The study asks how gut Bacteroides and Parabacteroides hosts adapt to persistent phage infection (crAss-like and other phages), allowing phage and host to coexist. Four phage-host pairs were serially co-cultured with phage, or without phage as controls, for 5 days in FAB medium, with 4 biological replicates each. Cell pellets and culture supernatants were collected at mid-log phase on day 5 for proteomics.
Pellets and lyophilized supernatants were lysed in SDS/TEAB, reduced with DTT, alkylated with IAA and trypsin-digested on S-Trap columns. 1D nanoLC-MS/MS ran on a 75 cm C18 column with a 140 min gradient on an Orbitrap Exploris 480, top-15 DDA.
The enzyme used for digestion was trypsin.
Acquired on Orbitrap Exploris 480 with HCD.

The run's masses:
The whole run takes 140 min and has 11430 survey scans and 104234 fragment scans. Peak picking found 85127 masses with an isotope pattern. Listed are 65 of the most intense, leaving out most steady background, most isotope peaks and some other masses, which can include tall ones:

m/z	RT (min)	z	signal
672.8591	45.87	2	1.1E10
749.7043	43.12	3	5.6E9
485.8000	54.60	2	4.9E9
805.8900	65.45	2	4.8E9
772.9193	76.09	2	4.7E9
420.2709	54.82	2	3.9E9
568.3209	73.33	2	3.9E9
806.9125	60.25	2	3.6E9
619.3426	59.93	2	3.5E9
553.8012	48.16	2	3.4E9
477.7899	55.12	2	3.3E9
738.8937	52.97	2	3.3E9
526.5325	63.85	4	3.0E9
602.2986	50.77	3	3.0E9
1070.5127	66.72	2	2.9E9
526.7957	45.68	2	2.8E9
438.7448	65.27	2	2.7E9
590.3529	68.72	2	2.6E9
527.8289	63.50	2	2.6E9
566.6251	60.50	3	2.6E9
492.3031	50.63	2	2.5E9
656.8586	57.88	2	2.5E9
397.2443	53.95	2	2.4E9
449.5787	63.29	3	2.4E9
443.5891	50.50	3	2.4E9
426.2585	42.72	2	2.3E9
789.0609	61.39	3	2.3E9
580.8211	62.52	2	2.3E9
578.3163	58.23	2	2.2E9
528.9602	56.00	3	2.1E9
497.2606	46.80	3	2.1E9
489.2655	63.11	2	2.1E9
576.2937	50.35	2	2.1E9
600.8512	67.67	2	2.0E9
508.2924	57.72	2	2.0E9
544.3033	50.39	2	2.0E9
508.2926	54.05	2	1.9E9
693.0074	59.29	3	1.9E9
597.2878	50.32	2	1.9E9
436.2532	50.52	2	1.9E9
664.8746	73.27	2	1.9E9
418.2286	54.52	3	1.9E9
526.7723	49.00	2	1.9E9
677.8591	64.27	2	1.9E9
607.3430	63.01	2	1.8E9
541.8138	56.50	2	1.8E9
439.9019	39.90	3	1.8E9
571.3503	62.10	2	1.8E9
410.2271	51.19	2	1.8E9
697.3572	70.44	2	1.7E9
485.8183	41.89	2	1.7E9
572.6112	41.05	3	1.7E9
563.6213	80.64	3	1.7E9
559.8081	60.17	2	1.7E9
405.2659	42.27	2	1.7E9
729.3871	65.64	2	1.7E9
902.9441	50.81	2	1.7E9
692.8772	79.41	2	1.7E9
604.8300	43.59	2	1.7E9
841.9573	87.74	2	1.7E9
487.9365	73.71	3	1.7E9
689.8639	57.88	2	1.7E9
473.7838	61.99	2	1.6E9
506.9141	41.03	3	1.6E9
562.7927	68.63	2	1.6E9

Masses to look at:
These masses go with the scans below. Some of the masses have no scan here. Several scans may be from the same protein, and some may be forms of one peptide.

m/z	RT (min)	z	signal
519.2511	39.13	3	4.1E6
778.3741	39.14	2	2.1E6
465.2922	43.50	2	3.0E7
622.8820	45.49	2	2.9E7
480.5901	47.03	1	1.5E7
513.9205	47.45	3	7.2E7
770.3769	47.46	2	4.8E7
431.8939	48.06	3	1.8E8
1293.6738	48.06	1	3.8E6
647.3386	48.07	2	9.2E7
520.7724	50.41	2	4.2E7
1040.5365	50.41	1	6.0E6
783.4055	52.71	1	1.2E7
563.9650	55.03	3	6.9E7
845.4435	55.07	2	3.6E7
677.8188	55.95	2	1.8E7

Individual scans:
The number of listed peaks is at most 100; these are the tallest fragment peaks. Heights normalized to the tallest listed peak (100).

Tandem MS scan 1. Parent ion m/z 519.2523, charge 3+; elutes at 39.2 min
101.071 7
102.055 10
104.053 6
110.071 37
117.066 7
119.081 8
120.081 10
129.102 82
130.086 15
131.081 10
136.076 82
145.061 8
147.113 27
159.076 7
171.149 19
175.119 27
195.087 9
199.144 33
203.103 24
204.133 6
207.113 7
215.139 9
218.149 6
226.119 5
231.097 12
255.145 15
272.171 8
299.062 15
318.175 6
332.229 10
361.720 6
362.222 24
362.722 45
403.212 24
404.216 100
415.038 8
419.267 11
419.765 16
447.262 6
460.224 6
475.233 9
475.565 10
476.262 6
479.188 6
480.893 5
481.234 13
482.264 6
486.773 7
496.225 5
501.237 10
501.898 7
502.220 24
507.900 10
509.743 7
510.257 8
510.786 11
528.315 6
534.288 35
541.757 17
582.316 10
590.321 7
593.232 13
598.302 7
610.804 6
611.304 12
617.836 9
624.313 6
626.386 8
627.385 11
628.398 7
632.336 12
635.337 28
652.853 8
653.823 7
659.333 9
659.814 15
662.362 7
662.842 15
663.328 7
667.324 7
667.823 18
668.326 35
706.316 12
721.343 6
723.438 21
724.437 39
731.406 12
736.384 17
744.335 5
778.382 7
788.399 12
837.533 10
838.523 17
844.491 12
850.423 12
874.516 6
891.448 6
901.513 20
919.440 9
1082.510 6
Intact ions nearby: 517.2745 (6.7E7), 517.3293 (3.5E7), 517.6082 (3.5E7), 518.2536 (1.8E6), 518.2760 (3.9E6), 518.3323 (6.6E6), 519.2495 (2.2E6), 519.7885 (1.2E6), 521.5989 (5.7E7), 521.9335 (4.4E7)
Possible sequences:
#1 NPM(ox)AYLNTTSDKGK, probability 0.99
Peaks accounted for: 147.113: y1 | 204.133: y2 | 332.229: y3 | 447.262: y4 | 534.288: y5 | 635.337: y6 | 318.175: y6++ | 736.384: y7 | 850.423: y8 | 482.264: y9++ | 721.343: y13++ | 481.234: y13+++ | 593.232: b5 | 706.316: b6 | 129.102: y1-H2O | 130.086: y1-NH3 | 104.053: immonium M | 136.076: immonium Y
Likely also present: HGLVSPSSVR [z=2] - 175.119: y1 | 195.087: b2 | 632.336: y6 | 731.406: y7 | 844.491: y8 | 901.513: y9

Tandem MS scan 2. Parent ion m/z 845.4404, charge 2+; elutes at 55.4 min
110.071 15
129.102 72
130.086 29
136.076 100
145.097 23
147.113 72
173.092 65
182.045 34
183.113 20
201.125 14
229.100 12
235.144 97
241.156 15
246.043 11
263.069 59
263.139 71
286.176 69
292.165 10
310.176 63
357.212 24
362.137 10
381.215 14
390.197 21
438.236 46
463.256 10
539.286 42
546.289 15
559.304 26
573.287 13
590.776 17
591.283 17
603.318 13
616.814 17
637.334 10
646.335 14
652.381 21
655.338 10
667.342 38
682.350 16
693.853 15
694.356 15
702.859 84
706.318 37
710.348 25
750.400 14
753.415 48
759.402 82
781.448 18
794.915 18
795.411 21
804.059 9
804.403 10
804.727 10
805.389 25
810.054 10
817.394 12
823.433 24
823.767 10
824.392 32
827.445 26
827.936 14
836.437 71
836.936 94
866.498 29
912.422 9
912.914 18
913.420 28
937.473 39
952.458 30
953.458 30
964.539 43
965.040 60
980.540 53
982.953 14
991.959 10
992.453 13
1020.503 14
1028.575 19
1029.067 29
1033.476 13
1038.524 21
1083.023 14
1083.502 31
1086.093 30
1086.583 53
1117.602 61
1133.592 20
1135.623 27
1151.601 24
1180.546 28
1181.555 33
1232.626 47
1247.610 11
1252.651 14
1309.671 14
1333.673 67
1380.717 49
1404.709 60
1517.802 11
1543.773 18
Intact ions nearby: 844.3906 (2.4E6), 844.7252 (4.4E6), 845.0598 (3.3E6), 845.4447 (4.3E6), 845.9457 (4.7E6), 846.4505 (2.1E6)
Possible sequences:
#1 TAIATDHNITLTGAYK, probability 0.99
Peaks accounted for: 147.113: y1 | 310.176: y2 | 381.215: y3 | 438.236: y4 | 539.286: y5 | 753.415: y7 | 866.498: y8 | 980.540: y9 | 1117.602: y10 | 559.304: y10++ | 1232.626: y11 | 616.814: y11++ | 1333.673: y12 | 667.342: y12++ | 1404.709: y13 | 702.859: y13++ | 1517.802: y14 | 759.402: y14++ | 794.915: y15++ | 173.092: b2 | 286.176: b3 | 357.212: b4 | 573.287: b6 | 710.348: b7 | 824.392: b8 | 937.473: b9 | 1038.524: b10 | 1151.601: b11 | 1252.651: b12 | 1309.671: b13 | 655.338: b13++ | 1380.717: b14 | 1543.773: b15 | 129.102: y1-H2O | 130.086: y1-NH3 | 292.165: y2-H2O | 693.853: y13-H2O++ | 750.400: y14-H2O++ | 1020.503: b10-H2O | 1133.592: b11-H2O | 646.335: b13-H2O++ | 682.350: b14-NH3++ | 145.097: a2 | 836.437: precursor-H2O++ | 836.936: precursor-NH3++ | 110.071: immonium H | 136.076: immonium Y | 694.356: y13-H2O++ M+1 | 795.411: y15++ M+1

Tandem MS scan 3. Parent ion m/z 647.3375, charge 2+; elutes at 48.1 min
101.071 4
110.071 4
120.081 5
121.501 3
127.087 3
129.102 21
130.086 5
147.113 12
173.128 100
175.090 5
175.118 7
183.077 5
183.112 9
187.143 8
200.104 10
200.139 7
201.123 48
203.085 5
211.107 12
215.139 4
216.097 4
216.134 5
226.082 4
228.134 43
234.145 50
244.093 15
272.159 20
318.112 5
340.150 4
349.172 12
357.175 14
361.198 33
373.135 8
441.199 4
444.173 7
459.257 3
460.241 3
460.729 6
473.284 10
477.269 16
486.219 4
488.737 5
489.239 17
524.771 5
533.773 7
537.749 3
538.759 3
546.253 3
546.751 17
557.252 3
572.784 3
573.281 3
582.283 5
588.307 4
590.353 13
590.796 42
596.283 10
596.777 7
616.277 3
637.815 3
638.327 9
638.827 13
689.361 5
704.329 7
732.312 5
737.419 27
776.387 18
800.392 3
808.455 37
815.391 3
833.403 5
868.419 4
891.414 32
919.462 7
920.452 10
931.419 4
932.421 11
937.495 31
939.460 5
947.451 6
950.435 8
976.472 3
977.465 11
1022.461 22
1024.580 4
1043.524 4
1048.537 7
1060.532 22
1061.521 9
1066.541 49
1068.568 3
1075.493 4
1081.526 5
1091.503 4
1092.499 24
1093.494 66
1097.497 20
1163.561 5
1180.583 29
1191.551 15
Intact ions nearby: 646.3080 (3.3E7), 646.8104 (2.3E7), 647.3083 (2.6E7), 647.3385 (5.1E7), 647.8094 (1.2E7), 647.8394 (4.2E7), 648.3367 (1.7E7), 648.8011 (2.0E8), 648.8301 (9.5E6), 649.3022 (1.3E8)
Possible sequences:
#1 INEEAFLKDSK, probability 0.99
Peaks accounted for: 147.113: y1 | 234.145: y2 | 349.172: y3 | 477.269: y4 | 590.353: y5 | 737.419: y6 | 808.455: y7 | 937.495: y8 | 1066.541: y9 | 533.773: y9++ | 1180.583: y10 | 590.796: y10++ | 228.134: b2 | 357.175: b3 | 486.219: b4 | 557.252: b5 | 704.329: b6 | 1060.532: b9 | 129.102: y1-H2O | 130.086: y1-NH3 | 216.134: y2-H2O | 459.257: y4-H2O | 460.241: y4-NH3 | 1048.537: y9-H2O | 524.771: y9-H2O++ | 1163.561: y10-NH3 | 582.283: y10-NH3++ | 211.107: b2-NH3 | 340.150: b3-NH3 | 200.139: a2 | 638.327: precursor-H2O++ | 638.827: precursor-NH3++ | 216.097: internal NE-CO | 226.082: internal NE-H2O | 244.093: internal NE | 373.135: internal NEE | 444.173: internal NEEA | 120.081: immonium F

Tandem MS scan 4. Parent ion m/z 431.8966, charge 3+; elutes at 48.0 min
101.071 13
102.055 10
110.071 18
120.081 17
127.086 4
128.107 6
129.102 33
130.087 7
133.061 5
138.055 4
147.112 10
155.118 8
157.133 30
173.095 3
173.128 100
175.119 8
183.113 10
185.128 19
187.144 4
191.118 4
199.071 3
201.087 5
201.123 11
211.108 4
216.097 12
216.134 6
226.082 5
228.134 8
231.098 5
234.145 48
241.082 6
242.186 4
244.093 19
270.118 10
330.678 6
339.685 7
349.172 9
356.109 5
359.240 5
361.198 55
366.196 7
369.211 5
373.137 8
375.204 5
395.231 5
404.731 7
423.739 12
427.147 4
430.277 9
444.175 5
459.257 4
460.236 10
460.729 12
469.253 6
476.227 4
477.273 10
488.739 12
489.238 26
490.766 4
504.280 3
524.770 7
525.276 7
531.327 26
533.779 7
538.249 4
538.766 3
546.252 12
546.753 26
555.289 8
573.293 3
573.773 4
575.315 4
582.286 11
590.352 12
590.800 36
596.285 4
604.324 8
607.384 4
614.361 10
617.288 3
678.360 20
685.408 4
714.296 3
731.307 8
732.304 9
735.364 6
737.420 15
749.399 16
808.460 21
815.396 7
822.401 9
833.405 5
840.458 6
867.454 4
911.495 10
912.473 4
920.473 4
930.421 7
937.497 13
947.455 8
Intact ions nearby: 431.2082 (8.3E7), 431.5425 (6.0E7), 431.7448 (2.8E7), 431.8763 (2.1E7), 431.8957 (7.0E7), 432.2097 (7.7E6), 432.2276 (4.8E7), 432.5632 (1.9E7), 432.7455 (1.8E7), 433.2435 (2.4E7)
The same neutral mass as scan 3, in a different charge state and at about the same time. Recurring here: scan 3's y3, y4, y5, y6, y7, y8, y9++ and y10++.
Possible sequences:
#1 INEEAFLKDSK, probability 0.99
Peaks accounted for: 147.112: y1 | 234.145: y2 | 349.172: y3 | 477.273: y4 | 590.352: y5 | 737.420: y6 | 369.211: y6++ | 808.460: y7 | 404.731: y7++ | 937.497: y8 | 469.253: y8++ | 533.779: y9++ | 590.800: y10++ | 228.134: b2 | 129.102: y1-H2O | 130.087: y1-NH3 | 216.134: y2-H2O | 459.257: y4-H2O | 460.236: y4-NH3 | 920.473: y8-NH3 | 524.770: y9-H2O++ | 582.286: y10-NH3++ | 211.108: b2-NH3 | 373.137: internal NEE | 444.175: internal NEEA | 504.280: internal FLKD | 102.055: immonium E | 120.081: immonium F | 525.276: y9-H2O++ M+1
Likely also present: LAM(ox)TAAIR [z=2] - 175.119: y1 | 185.128: b2 | 359.240: y3 | 430.277: y4 | 531.327: y5 | 678.360: y6 | 749.399: y7

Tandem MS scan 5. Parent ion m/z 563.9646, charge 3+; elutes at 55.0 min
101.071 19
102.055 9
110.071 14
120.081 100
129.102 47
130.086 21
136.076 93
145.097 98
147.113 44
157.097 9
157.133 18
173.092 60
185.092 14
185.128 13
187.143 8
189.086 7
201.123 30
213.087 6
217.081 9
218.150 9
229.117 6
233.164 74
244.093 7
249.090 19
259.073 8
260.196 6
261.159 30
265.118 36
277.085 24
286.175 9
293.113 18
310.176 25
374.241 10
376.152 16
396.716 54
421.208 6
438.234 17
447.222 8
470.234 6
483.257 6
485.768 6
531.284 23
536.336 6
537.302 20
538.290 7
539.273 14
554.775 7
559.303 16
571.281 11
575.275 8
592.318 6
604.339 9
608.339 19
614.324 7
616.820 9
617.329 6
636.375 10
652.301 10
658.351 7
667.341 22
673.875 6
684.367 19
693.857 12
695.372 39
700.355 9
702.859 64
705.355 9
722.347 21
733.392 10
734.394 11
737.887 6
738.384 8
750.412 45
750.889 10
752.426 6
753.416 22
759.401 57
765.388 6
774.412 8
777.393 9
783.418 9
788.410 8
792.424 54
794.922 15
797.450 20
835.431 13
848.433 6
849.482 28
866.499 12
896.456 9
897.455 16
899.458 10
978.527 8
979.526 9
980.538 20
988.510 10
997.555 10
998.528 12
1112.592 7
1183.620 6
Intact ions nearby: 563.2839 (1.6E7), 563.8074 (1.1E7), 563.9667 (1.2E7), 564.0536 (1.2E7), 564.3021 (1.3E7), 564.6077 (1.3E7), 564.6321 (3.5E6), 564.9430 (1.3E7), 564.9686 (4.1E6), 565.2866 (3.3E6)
Same neutral mass as scan 2, in a different charge state and at about the same time. The peaks in common include that scan's y8, y9, y10++, y11++, y12++, y13++, y14++ and y15++.
Possible sequences:
#1 TAIATDHNITLTGAYK, probability 0.99
Peaks accounted for: 147.113: y1 | 310.176: y2 | 438.234: y4 | 753.416: y7 | 866.499: y8 | 980.538: y9 | 559.303: y10++ | 616.820: y11++ | 667.341: y12++ | 702.859: y13++ | 759.401: y14++ | 794.922: y15++ | 173.092: b2 | 286.175: b3 | 129.102: y1-H2O | 130.086: y1-NH3 | 421.208: y4-NH3 | 693.857: y13-H2O++ | 750.889: y14-NH3++ | 145.097: a2 | 110.071: immonium H | 136.076: immonium Y
Likely also present: FLADNKGKEGVVTTPSGLQYK [z=4] - 261.159: b2 | 447.222: b4 | 608.339: y5 | 695.372: y6 | 792.424: y7

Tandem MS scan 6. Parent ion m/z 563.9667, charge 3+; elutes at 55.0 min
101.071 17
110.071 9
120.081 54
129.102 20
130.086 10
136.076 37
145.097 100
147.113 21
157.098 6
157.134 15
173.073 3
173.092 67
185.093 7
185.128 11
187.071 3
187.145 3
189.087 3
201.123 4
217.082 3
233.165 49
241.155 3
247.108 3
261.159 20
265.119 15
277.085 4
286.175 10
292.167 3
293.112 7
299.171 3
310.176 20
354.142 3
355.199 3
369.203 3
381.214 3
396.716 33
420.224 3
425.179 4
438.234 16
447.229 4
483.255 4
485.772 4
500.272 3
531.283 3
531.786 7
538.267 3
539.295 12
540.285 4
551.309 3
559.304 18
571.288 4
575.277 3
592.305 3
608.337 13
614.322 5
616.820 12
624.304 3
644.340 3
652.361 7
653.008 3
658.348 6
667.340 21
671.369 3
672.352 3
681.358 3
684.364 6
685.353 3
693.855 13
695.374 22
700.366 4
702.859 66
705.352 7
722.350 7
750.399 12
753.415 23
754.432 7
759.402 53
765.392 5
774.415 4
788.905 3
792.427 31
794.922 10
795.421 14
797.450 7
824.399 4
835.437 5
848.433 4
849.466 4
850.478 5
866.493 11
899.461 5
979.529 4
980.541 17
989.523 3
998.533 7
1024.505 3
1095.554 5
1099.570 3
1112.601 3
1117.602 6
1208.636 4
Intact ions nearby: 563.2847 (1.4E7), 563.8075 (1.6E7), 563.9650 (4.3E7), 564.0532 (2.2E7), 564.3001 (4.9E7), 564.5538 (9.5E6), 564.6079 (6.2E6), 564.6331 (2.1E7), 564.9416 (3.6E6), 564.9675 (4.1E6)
The same precursor as scan 5 and at about the same time. Shared peaks include that scan's y8, y9, y10++, y11++, y12++, y13++, y14++ and y15++.
Possible sequences:
#1 TAIATDHNITLTGAYK, probability 0.99
Peaks accounted for: 147.113: y1 | 310.176: y2 | 381.214: y3 | 438.234: y4 | 652.361: y6 | 753.415: y7 | 866.493: y8 | 980.541: y9 | 1117.602: y10 | 559.304: y10++ | 616.820: y11++ | 667.340: y12++ | 702.859: y13++ | 759.402: y14++ | 794.922: y15++ | 173.092: b2 | 286.175: b3 | 129.102: y1-H2O | 130.086: y1-NH3 | 292.167: y2-H2O | 420.224: y4-H2O | 849.466: y8-NH3 | 693.855: y13-H2O++ | 750.399: y14-H2O++ | 145.097: a2 | 157.134: internal AI-CO | 185.128: internal AI | 189.087: internal TD-CO | 217.082: internal TD | 354.142: internal TDH | 425.179: internal ATDH | 110.071: immonium H | 136.076: immonium Y | 795.421: y15++ M+1

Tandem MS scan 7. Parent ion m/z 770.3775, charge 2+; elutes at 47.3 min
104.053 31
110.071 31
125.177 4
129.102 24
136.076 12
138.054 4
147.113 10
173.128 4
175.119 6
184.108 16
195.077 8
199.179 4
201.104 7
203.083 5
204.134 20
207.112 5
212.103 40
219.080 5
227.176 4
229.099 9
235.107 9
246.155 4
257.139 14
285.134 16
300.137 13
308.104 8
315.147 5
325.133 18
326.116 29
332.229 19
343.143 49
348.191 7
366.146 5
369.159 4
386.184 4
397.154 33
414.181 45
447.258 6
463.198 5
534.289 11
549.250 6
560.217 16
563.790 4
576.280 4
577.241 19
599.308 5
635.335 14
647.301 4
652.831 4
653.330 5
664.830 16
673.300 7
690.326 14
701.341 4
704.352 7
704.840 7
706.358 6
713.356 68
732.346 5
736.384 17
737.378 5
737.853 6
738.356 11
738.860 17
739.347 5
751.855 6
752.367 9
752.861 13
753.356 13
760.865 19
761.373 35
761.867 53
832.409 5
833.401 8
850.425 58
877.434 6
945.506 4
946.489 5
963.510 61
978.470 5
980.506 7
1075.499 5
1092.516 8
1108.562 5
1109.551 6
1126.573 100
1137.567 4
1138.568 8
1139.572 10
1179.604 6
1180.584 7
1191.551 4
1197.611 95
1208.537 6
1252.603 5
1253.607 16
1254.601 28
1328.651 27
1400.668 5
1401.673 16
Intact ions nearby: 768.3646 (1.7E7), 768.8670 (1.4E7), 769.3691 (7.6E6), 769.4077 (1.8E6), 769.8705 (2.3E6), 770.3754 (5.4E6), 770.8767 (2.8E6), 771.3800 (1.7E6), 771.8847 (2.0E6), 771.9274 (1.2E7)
Relative to scan 1, the neutral mass is about 15.99 Da lighter. Recurring here: that scan's y1, y2, y3, y4, y5, y6, y7 and y8. Shifted by that mass, divided by the ion's charge: scan 1's b5 to 577.241, b6 to 690.326, y13++ to 713.356.
Possible sequences:
#1 NPMAYLNTTSDKGK, probability 0.99
Peaks accounted for: 147.113: y1 | 204.134: y2 | 332.229: y3 | 447.258: y4 | 534.289: y5 | 635.335: y6 | 736.384: y7 | 850.425: y8 | 963.510: y9 | 1126.573: y10 | 563.790: y10++ | 1197.611: y11 | 599.308: y11++ | 1328.651: y12 | 664.830: y12++ | 713.356: y13++ | 212.103: b2 | 343.143: b3 | 414.181: b4 | 577.241: b5 | 690.326: b6 | 129.102: y1-H2O | 832.409: y8-H2O | 833.401: y8-NH3 | 945.506: y9-H2O | 946.489: y9-NH3 | 1108.562: y10-H2O | 1109.551: y10-NH3 | 1179.604: y11-H2O | 1180.584: y11-NH3 | 704.352: y13-H2O++ | 704.840: y13-NH3++ | 195.077: b2-NH3 | 325.133: b3-H2O | 326.116: b3-NH3 | 397.154: b4-NH3 | 560.217: b5-NH3 | 673.300: b6-NH3 | 184.108: a2 | 315.147: a3 | 386.184: a4 | 549.250: a5 | 761.373: precursor-H2O++ | 761.867: precursor-NH3++ | 201.104: internal PM-CO | 203.083: internal MA | 207.112: internal AY-CO | 229.099: internal PM | 235.107: internal AY | 300.137: internal PMA | 348.191: internal AYL | 366.146: internal MAY | 463.198: internal PMAY | 104.053: immonium M | 136.076: immonium Y

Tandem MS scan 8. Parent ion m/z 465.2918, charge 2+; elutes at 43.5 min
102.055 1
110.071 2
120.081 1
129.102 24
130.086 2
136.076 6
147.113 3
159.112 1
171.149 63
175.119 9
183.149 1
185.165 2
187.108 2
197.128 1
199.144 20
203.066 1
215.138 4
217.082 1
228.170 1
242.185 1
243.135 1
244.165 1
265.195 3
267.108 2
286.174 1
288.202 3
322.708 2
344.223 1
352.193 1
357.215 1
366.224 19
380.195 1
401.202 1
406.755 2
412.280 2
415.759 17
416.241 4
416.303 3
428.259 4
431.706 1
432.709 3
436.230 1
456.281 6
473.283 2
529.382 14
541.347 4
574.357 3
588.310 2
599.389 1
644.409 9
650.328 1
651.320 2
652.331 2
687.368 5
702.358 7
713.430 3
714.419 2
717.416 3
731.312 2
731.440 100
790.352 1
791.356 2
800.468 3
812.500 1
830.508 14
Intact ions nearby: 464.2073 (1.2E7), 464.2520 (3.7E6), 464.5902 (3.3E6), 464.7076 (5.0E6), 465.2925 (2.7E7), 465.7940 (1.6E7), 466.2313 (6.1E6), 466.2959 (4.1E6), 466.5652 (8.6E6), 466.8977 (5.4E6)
Possible sequences:
#1 VVSDLKLR, probability 0.99
Peaks accounted for: 175.119: y1 | 288.202: y2 | 529.382: y4 | 265.195: y4++ | 644.409: y5 | 322.708: y5++ | 731.440: y6 | 366.224: y6++ | 830.508: y7 | 415.759: y7++ | 199.144: b2 | 286.174: b3 | 401.202: b4 | 713.430: y6-H2O | 714.419: y6-NH3 | 357.215: y6-H2O++ | 812.500: y7-H2O | 406.755: y7-H2O++ | 171.149: a2 | 159.112: internal VS-CO | 187.108: internal VS | 203.066: internal SD | 242.185: internal LK

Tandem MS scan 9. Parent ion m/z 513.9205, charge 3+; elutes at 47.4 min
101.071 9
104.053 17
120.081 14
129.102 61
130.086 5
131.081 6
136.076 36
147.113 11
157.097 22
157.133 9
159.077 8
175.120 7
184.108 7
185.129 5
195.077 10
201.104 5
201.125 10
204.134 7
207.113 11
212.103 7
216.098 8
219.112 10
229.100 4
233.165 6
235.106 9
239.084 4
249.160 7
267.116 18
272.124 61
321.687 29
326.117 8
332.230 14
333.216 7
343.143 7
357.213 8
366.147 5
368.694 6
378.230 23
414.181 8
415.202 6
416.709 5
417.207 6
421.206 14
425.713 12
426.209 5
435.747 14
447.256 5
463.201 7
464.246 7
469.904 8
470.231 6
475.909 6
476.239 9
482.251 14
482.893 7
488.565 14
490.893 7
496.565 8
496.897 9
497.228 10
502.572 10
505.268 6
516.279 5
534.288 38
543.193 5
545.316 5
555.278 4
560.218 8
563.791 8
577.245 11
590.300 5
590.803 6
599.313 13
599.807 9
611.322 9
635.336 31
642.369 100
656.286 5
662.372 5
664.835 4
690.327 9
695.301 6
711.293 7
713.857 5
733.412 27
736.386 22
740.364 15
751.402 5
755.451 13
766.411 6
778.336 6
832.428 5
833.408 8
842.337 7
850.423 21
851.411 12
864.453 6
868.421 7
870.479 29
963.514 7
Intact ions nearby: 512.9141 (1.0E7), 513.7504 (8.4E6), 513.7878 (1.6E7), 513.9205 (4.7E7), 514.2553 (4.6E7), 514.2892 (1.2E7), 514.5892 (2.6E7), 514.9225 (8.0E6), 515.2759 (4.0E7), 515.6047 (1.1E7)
The same neutral mass as scan 7, in a different charge state and at about the same time. Shared peaks include scan 7's y5, y6, y7, y8, y9, y10++, y11++ and y12++.
Possible sequences:
#1 NPMAYLNTTSDKGK, probability 0.99
Peaks accounted for: 147.113: y1 | 204.134: y2 | 332.230: y3 | 447.256: y4 | 534.288: y5 | 635.336: y6 | 736.386: y7 | 368.694: y7++ | 850.423: y8 | 425.713: y8++ | 963.514: y9 | 563.791: y10++ | 599.313: y11++ | 664.835: y12++ | 475.909: y13+++ | 212.103: b2 | 343.143: b3 | 414.181: b4 | 577.245: b5 | 690.327: b6 | 129.102: y1-H2O | 130.086: y1-NH3 | 516.279: y5-H2O | 832.428: y8-H2O | 833.408: y8-NH3 | 416.709: y8-H2O++ | 417.207: y8-NH3++ | 555.278: y10-NH3++ | 590.300: y11-H2O++ | 590.803: y11-NH3++ | 195.077: b2-NH3 | 326.117: b3-NH3 | 560.218: b5-NH3 | 184.108: a2 | 366.147: internal MAY | 463.201: internal PMAY | 104.053: immonium M | 136.076: immonium Y
Likely also present: ASQEFMSVK [z=2] - 159.077: b2 | 333.216: y3 | 611.322: y5 | 740.364: y6 | 868.421: y7

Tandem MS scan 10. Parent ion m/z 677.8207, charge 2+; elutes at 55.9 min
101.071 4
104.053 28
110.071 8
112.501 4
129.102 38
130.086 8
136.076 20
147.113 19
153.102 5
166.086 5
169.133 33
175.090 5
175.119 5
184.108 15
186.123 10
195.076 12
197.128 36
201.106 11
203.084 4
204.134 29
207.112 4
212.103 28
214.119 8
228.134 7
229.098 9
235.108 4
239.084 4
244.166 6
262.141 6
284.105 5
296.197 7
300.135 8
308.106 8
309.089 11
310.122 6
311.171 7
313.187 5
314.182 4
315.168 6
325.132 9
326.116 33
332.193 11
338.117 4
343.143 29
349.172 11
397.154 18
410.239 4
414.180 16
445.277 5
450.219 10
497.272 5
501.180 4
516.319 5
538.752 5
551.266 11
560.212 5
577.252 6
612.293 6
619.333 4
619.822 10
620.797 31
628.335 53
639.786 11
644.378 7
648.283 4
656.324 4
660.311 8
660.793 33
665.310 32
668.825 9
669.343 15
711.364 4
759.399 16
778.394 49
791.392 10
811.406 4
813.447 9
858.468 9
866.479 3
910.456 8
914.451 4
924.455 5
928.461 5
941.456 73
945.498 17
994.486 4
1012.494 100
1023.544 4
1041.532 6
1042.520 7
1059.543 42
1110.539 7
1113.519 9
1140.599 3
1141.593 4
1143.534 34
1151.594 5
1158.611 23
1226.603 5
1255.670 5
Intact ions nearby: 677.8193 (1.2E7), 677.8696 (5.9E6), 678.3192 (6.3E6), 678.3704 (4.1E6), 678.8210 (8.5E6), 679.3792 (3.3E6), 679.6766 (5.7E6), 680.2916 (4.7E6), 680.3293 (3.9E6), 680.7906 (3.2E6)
Relative to scan 9, this peptide measures about 185.11 Da lighter. The peaks in common include that scan's b2, b3, b4 and y1. Moved by the same mass: scan 9's y4 to 262.141 (y2 here), y5 to 349.172 (y3 here), y6 to 450.219 (y4 here), y7 to 551.266 (y5 here), y8 to 665.310 (y6 here).
Possible sequences:
#1 NPMAYLNTTSDK, probability 0.99
Peaks accounted for: 147.113: y1 | 262.141: y2 | 349.172: y3 | 450.219: y4 | 551.266: y5 | 665.310: y6 | 778.394: y7 | 941.456: y8 | 1012.494: y9 | 1143.534: y10 | 620.797: y11++ | 212.103: b2 | 343.143: b3 | 414.180: b4 | 129.102: y1-H2O | 130.086: y1-NH3 | 648.283: y6-NH3 | 994.486: y9-H2O | 195.076: b2-NH3 | 325.132: b3-H2O | 326.116: b3-NH3 | 397.154: b4-NH3 | 560.212: b5-NH3 | 184.108: a2 | 175.090: internal MA-CO | 203.084: internal MA | 207.112: internal AY-CO | 228.134: internal LN | 235.108: internal AY | 300.135: internal PMA | 104.053: immonium M | 136.076: immonium Y
Likely also present: VPVNSVDQALQGK [z=2] - 197.128: b2 | 204.134: y2 | 296.197: b3 | 332.193: y3 | 410.239: b4 | 445.277: y4 | 497.272: b5 | 711.364: b7 | 759.399: y7 | 858.468: y8 | 910.456: b9 | 945.498: y9 | 1023.544: b10 | 1059.543: y10 | 1158.611: y11 | 1255.670: y12

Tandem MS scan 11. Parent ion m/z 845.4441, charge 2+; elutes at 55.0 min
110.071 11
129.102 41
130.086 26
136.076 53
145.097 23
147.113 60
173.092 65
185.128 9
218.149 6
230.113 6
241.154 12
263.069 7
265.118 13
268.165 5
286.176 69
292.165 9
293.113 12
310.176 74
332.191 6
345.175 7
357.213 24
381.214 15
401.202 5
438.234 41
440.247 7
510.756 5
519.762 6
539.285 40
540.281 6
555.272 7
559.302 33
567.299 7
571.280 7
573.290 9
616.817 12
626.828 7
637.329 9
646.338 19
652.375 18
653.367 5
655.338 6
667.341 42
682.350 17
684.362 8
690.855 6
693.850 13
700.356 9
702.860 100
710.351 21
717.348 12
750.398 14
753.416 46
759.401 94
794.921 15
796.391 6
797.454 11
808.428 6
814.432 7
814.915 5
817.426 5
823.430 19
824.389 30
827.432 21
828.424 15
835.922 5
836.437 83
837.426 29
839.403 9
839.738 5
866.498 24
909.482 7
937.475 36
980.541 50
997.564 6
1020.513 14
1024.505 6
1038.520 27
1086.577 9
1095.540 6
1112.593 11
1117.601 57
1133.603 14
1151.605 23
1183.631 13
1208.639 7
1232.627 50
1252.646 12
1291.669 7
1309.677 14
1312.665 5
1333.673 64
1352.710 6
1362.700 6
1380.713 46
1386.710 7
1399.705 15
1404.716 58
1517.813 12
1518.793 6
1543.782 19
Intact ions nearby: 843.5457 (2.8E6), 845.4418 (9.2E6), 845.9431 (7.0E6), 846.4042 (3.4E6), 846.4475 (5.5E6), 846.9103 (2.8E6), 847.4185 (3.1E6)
Same neutral mass as scan 5, in a different charge state and at about the same time. The peaks in common include scan 5's y8, y9, y10++, y11++, y12++, y13++, y14++ and y15++.
Possible sequences:
#1 TAIATDHNITLTGAYK, probability 0.99
Peaks accounted for: 147.113: y1 | 310.176: y2 | 381.214: y3 | 438.234: y4 | 539.285: y5 | 753.416: y7 | 866.498: y8 | 980.541: y9 | 1117.601: y10 | 559.302: y10++ | 1232.627: y11 | 616.817: y11++ | 1333.673: y12 | 667.341: y12++ | 1404.716: y13 | 702.860: y13++ | 759.401: y14++ | 794.921: y15++ | 173.092: b2 | 286.176: b3 | 357.213: b4 | 573.290: b6 | 710.351: b7 | 824.389: b8 | 937.475: b9 | 1038.520: b10 | 519.762: b10++ | 1151.605: b11 | 1252.646: b12 | 626.828: b12++ | 1309.677: b13 | 655.338: b13++ | 1380.713: b14 | 690.855: b14++ | 1543.782: b15 | 129.102: y1-H2O | 130.086: y1-NH3 | 292.165: y2-H2O | 1386.710: y13-H2O | 693.850: y13-H2O++ | 750.398: y14-H2O++ | 268.165: b3-H2O | 440.247: b5-H2O | 555.272: b6-H2O | 1020.513: b10-H2O | 510.756: b10-H2O++ | 1133.603: b11-H2O | 567.299: b11-H2O++ | 1291.669: b13-H2O | 646.338: b13-H2O++ | 1362.700: b14-H2O | 682.350: b14-NH3++ | 145.097: a2 | 796.391: a8 | 909.482: a9 | 1352.710: a14 | 836.437: precursor-H2O++ | 185.128: internal AI | 230.113: internal TGA | 401.202: internal IATD | 110.071: immonium H | 136.076: immonium Y

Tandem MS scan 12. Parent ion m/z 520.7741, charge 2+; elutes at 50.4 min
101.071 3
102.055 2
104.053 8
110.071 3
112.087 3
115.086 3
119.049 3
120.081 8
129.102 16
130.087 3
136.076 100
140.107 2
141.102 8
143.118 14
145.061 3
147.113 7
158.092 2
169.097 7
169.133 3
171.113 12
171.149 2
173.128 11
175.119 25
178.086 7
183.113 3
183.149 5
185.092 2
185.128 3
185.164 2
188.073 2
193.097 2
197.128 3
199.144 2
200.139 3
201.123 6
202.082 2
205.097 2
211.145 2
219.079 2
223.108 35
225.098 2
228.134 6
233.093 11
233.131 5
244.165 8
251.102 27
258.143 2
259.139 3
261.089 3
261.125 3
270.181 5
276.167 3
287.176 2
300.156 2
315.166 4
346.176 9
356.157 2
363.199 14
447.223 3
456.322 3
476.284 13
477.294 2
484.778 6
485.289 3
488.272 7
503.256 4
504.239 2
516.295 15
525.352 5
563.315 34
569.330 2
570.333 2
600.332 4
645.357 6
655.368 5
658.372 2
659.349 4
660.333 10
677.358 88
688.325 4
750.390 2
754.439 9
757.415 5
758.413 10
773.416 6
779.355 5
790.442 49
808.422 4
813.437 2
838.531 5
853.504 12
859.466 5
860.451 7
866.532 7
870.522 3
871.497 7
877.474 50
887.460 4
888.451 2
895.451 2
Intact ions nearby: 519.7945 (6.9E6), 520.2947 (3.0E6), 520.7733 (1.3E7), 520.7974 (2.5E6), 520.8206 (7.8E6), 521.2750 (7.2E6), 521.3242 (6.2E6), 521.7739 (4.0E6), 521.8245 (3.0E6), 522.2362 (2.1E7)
Possible sequences:
#1 YSINSLSTR, probability 0.99
Peaks accounted for: 175.119: y1 | 276.167: y2 | 363.199: y3 | 476.284: y4 | 563.315: y5 | 677.358: y6 | 790.442: y7 | 877.474: y8 | 251.102: b2 | 158.092: y1-NH3 | 259.139: y2-NH3 | 659.349: y6-H2O | 773.416: y7-NH3 | 859.466: y8-H2O | 860.451: y8-NH3 | 233.093: b2-H2O | 346.176: b3-H2O | 660.333: b6-H2O | 223.108: a2 | 173.128: internal SI-CO | 183.113: internal SI-H2O | 200.139: internal IN-CO | 201.123: internal SI | 202.082: internal NS | 228.134: internal IN | 315.166: internal SIN | 112.087: immonium R-NH3 | 136.076: immonium Y

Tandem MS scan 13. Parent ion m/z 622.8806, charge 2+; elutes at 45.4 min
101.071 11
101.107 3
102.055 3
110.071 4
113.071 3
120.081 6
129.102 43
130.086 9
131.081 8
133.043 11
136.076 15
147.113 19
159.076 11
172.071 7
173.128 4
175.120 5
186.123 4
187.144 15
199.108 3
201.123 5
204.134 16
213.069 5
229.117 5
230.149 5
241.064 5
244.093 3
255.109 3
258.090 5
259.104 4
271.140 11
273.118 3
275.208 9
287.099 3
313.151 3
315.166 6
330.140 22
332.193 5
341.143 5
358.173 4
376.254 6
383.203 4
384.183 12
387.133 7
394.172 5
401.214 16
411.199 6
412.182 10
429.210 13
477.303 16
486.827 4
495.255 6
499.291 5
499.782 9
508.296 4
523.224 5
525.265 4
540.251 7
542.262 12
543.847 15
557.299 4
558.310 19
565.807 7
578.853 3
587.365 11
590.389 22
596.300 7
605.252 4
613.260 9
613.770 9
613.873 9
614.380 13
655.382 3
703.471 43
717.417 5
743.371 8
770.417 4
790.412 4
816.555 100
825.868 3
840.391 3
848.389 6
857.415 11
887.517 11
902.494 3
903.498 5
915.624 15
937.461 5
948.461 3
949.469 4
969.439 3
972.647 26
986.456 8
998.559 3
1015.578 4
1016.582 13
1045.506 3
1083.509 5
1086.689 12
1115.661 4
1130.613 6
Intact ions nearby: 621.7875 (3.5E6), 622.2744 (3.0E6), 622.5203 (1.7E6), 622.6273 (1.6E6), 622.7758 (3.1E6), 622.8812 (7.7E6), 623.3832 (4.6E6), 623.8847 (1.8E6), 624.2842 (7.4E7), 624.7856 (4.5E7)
Possible sequences:
#1 ASNGVIIITTKK, probability 0.75
#2 ASNGVILITTKK, probability 0.25
The I/L forms fit the peaks equally well.
Peaks accounted for under the best match: 147.113: y1 | 275.208: y2 | 376.254: y3 | 477.303: y4 | 590.389: y5 | 703.471: y6 | 816.555: y7 | 915.624: y8 | 972.647: y9 | 486.827: y9++ | 1086.689: y10 | 543.847: y10++ | 587.365: y11++ | 159.076: b2 | 273.118: b3 | 330.140: b4 | 429.210: b5 | 655.382: b7 | 129.102: y1-H2O | 130.086: y1-NH3 | 578.853: y11-NH3++ | 255.109: b3-H2O | 411.199: b5-H2O | 412.182: b5-NH3 | 525.265: b6-NH3 | 131.081: a2 | 401.214: a5 | 613.873: precursor-H2O++ | 172.071: internal NG | 230.149: internal TK | 259.104: internal SNG | 271.140: internal NGV | 358.173: internal SNGV | 101.107: immonium K | 614.380: precursor-H2O++ M+1
Likely also present: C(cam)PENFTYQGK [z=2] - 204.134: y2 | 258.090: b2 | 332.193: y3 | 387.133: b3 | 495.255: y4 | 596.300: y5 | 743.371: y6 | 857.415: y7 | 986.456: y8 | 1083.509: y9

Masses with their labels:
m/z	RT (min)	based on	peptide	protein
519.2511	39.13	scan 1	NPM(ox)AYLNTTSDKGK	SusC/RagA family TonB-linked outer membrane protein (A0A415NAB7)
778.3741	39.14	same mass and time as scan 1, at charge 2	NPM(ox)AYLNTTSDKGK	SusC/RagA family TonB-linked outer membrane protein (A0A415NAB7)
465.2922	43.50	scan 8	VVSDLKLR	SusC/RagA family TonB-linked outer membrane protein (A0A415NAB7)
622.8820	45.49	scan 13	ASNGVIIITTKK (I or L uncertain)	SusC/RagA family TonB-linked outer membrane protein (A0A415NAB7)
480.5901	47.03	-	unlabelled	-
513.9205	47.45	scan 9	NPMAYLNTTSDKGK	SusC/RagA family TonB-linked outer membrane protein (A0A415NAB7)
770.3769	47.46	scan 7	NPMAYLNTTSDKGK	SusC/RagA family TonB-linked outer membrane protein (A0A415NAB7)
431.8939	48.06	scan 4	INEEAFLKDSK	SusC/RagA family TonB-linked outer membrane protein (A0A415NAB7)
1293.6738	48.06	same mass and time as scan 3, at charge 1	INEEAFLKDSK	SusC/RagA family TonB-linked outer membrane protein (A0A415NAB7)
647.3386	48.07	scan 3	INEEAFLKDSK	SusC/RagA family TonB-linked outer membrane protein (A0A415NAB7)
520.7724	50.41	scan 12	YSINSLSTR	SusC/RagA family TonB-linked outer membrane protein (A0A415NAB7)
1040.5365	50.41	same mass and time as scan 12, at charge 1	YSINSLSTR	SusC/RagA family TonB-linked outer membrane protein (A0A415NAB7)
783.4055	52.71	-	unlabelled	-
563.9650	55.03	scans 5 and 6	TAIATDHNITLTGAYK	SusC/RagA family TonB-linked outer membrane protein (A0A415NAB7)
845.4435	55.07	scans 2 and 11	TAIATDHNITLTGAYK	SusC/RagA family TonB-linked outer membrane protein (A0A415NAB7)
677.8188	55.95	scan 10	NPMAYLNTTSDK	SusC/RagA family TonB-linked outer membrane protein (A0A415NAB7)

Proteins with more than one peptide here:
- Scans 1, 2, 3, 4, 5, 6, 7, 8, 9, 10, 11, 12 and 13: 7 peptides of SusC/RagA family TonB-linked outer membrane protein (DWX27_10575, A0A415NAB7, Bacteroides intestinalis). These scans cover residues 229-240, 328-343, 446-468 and 644-662 of its 1031 residues.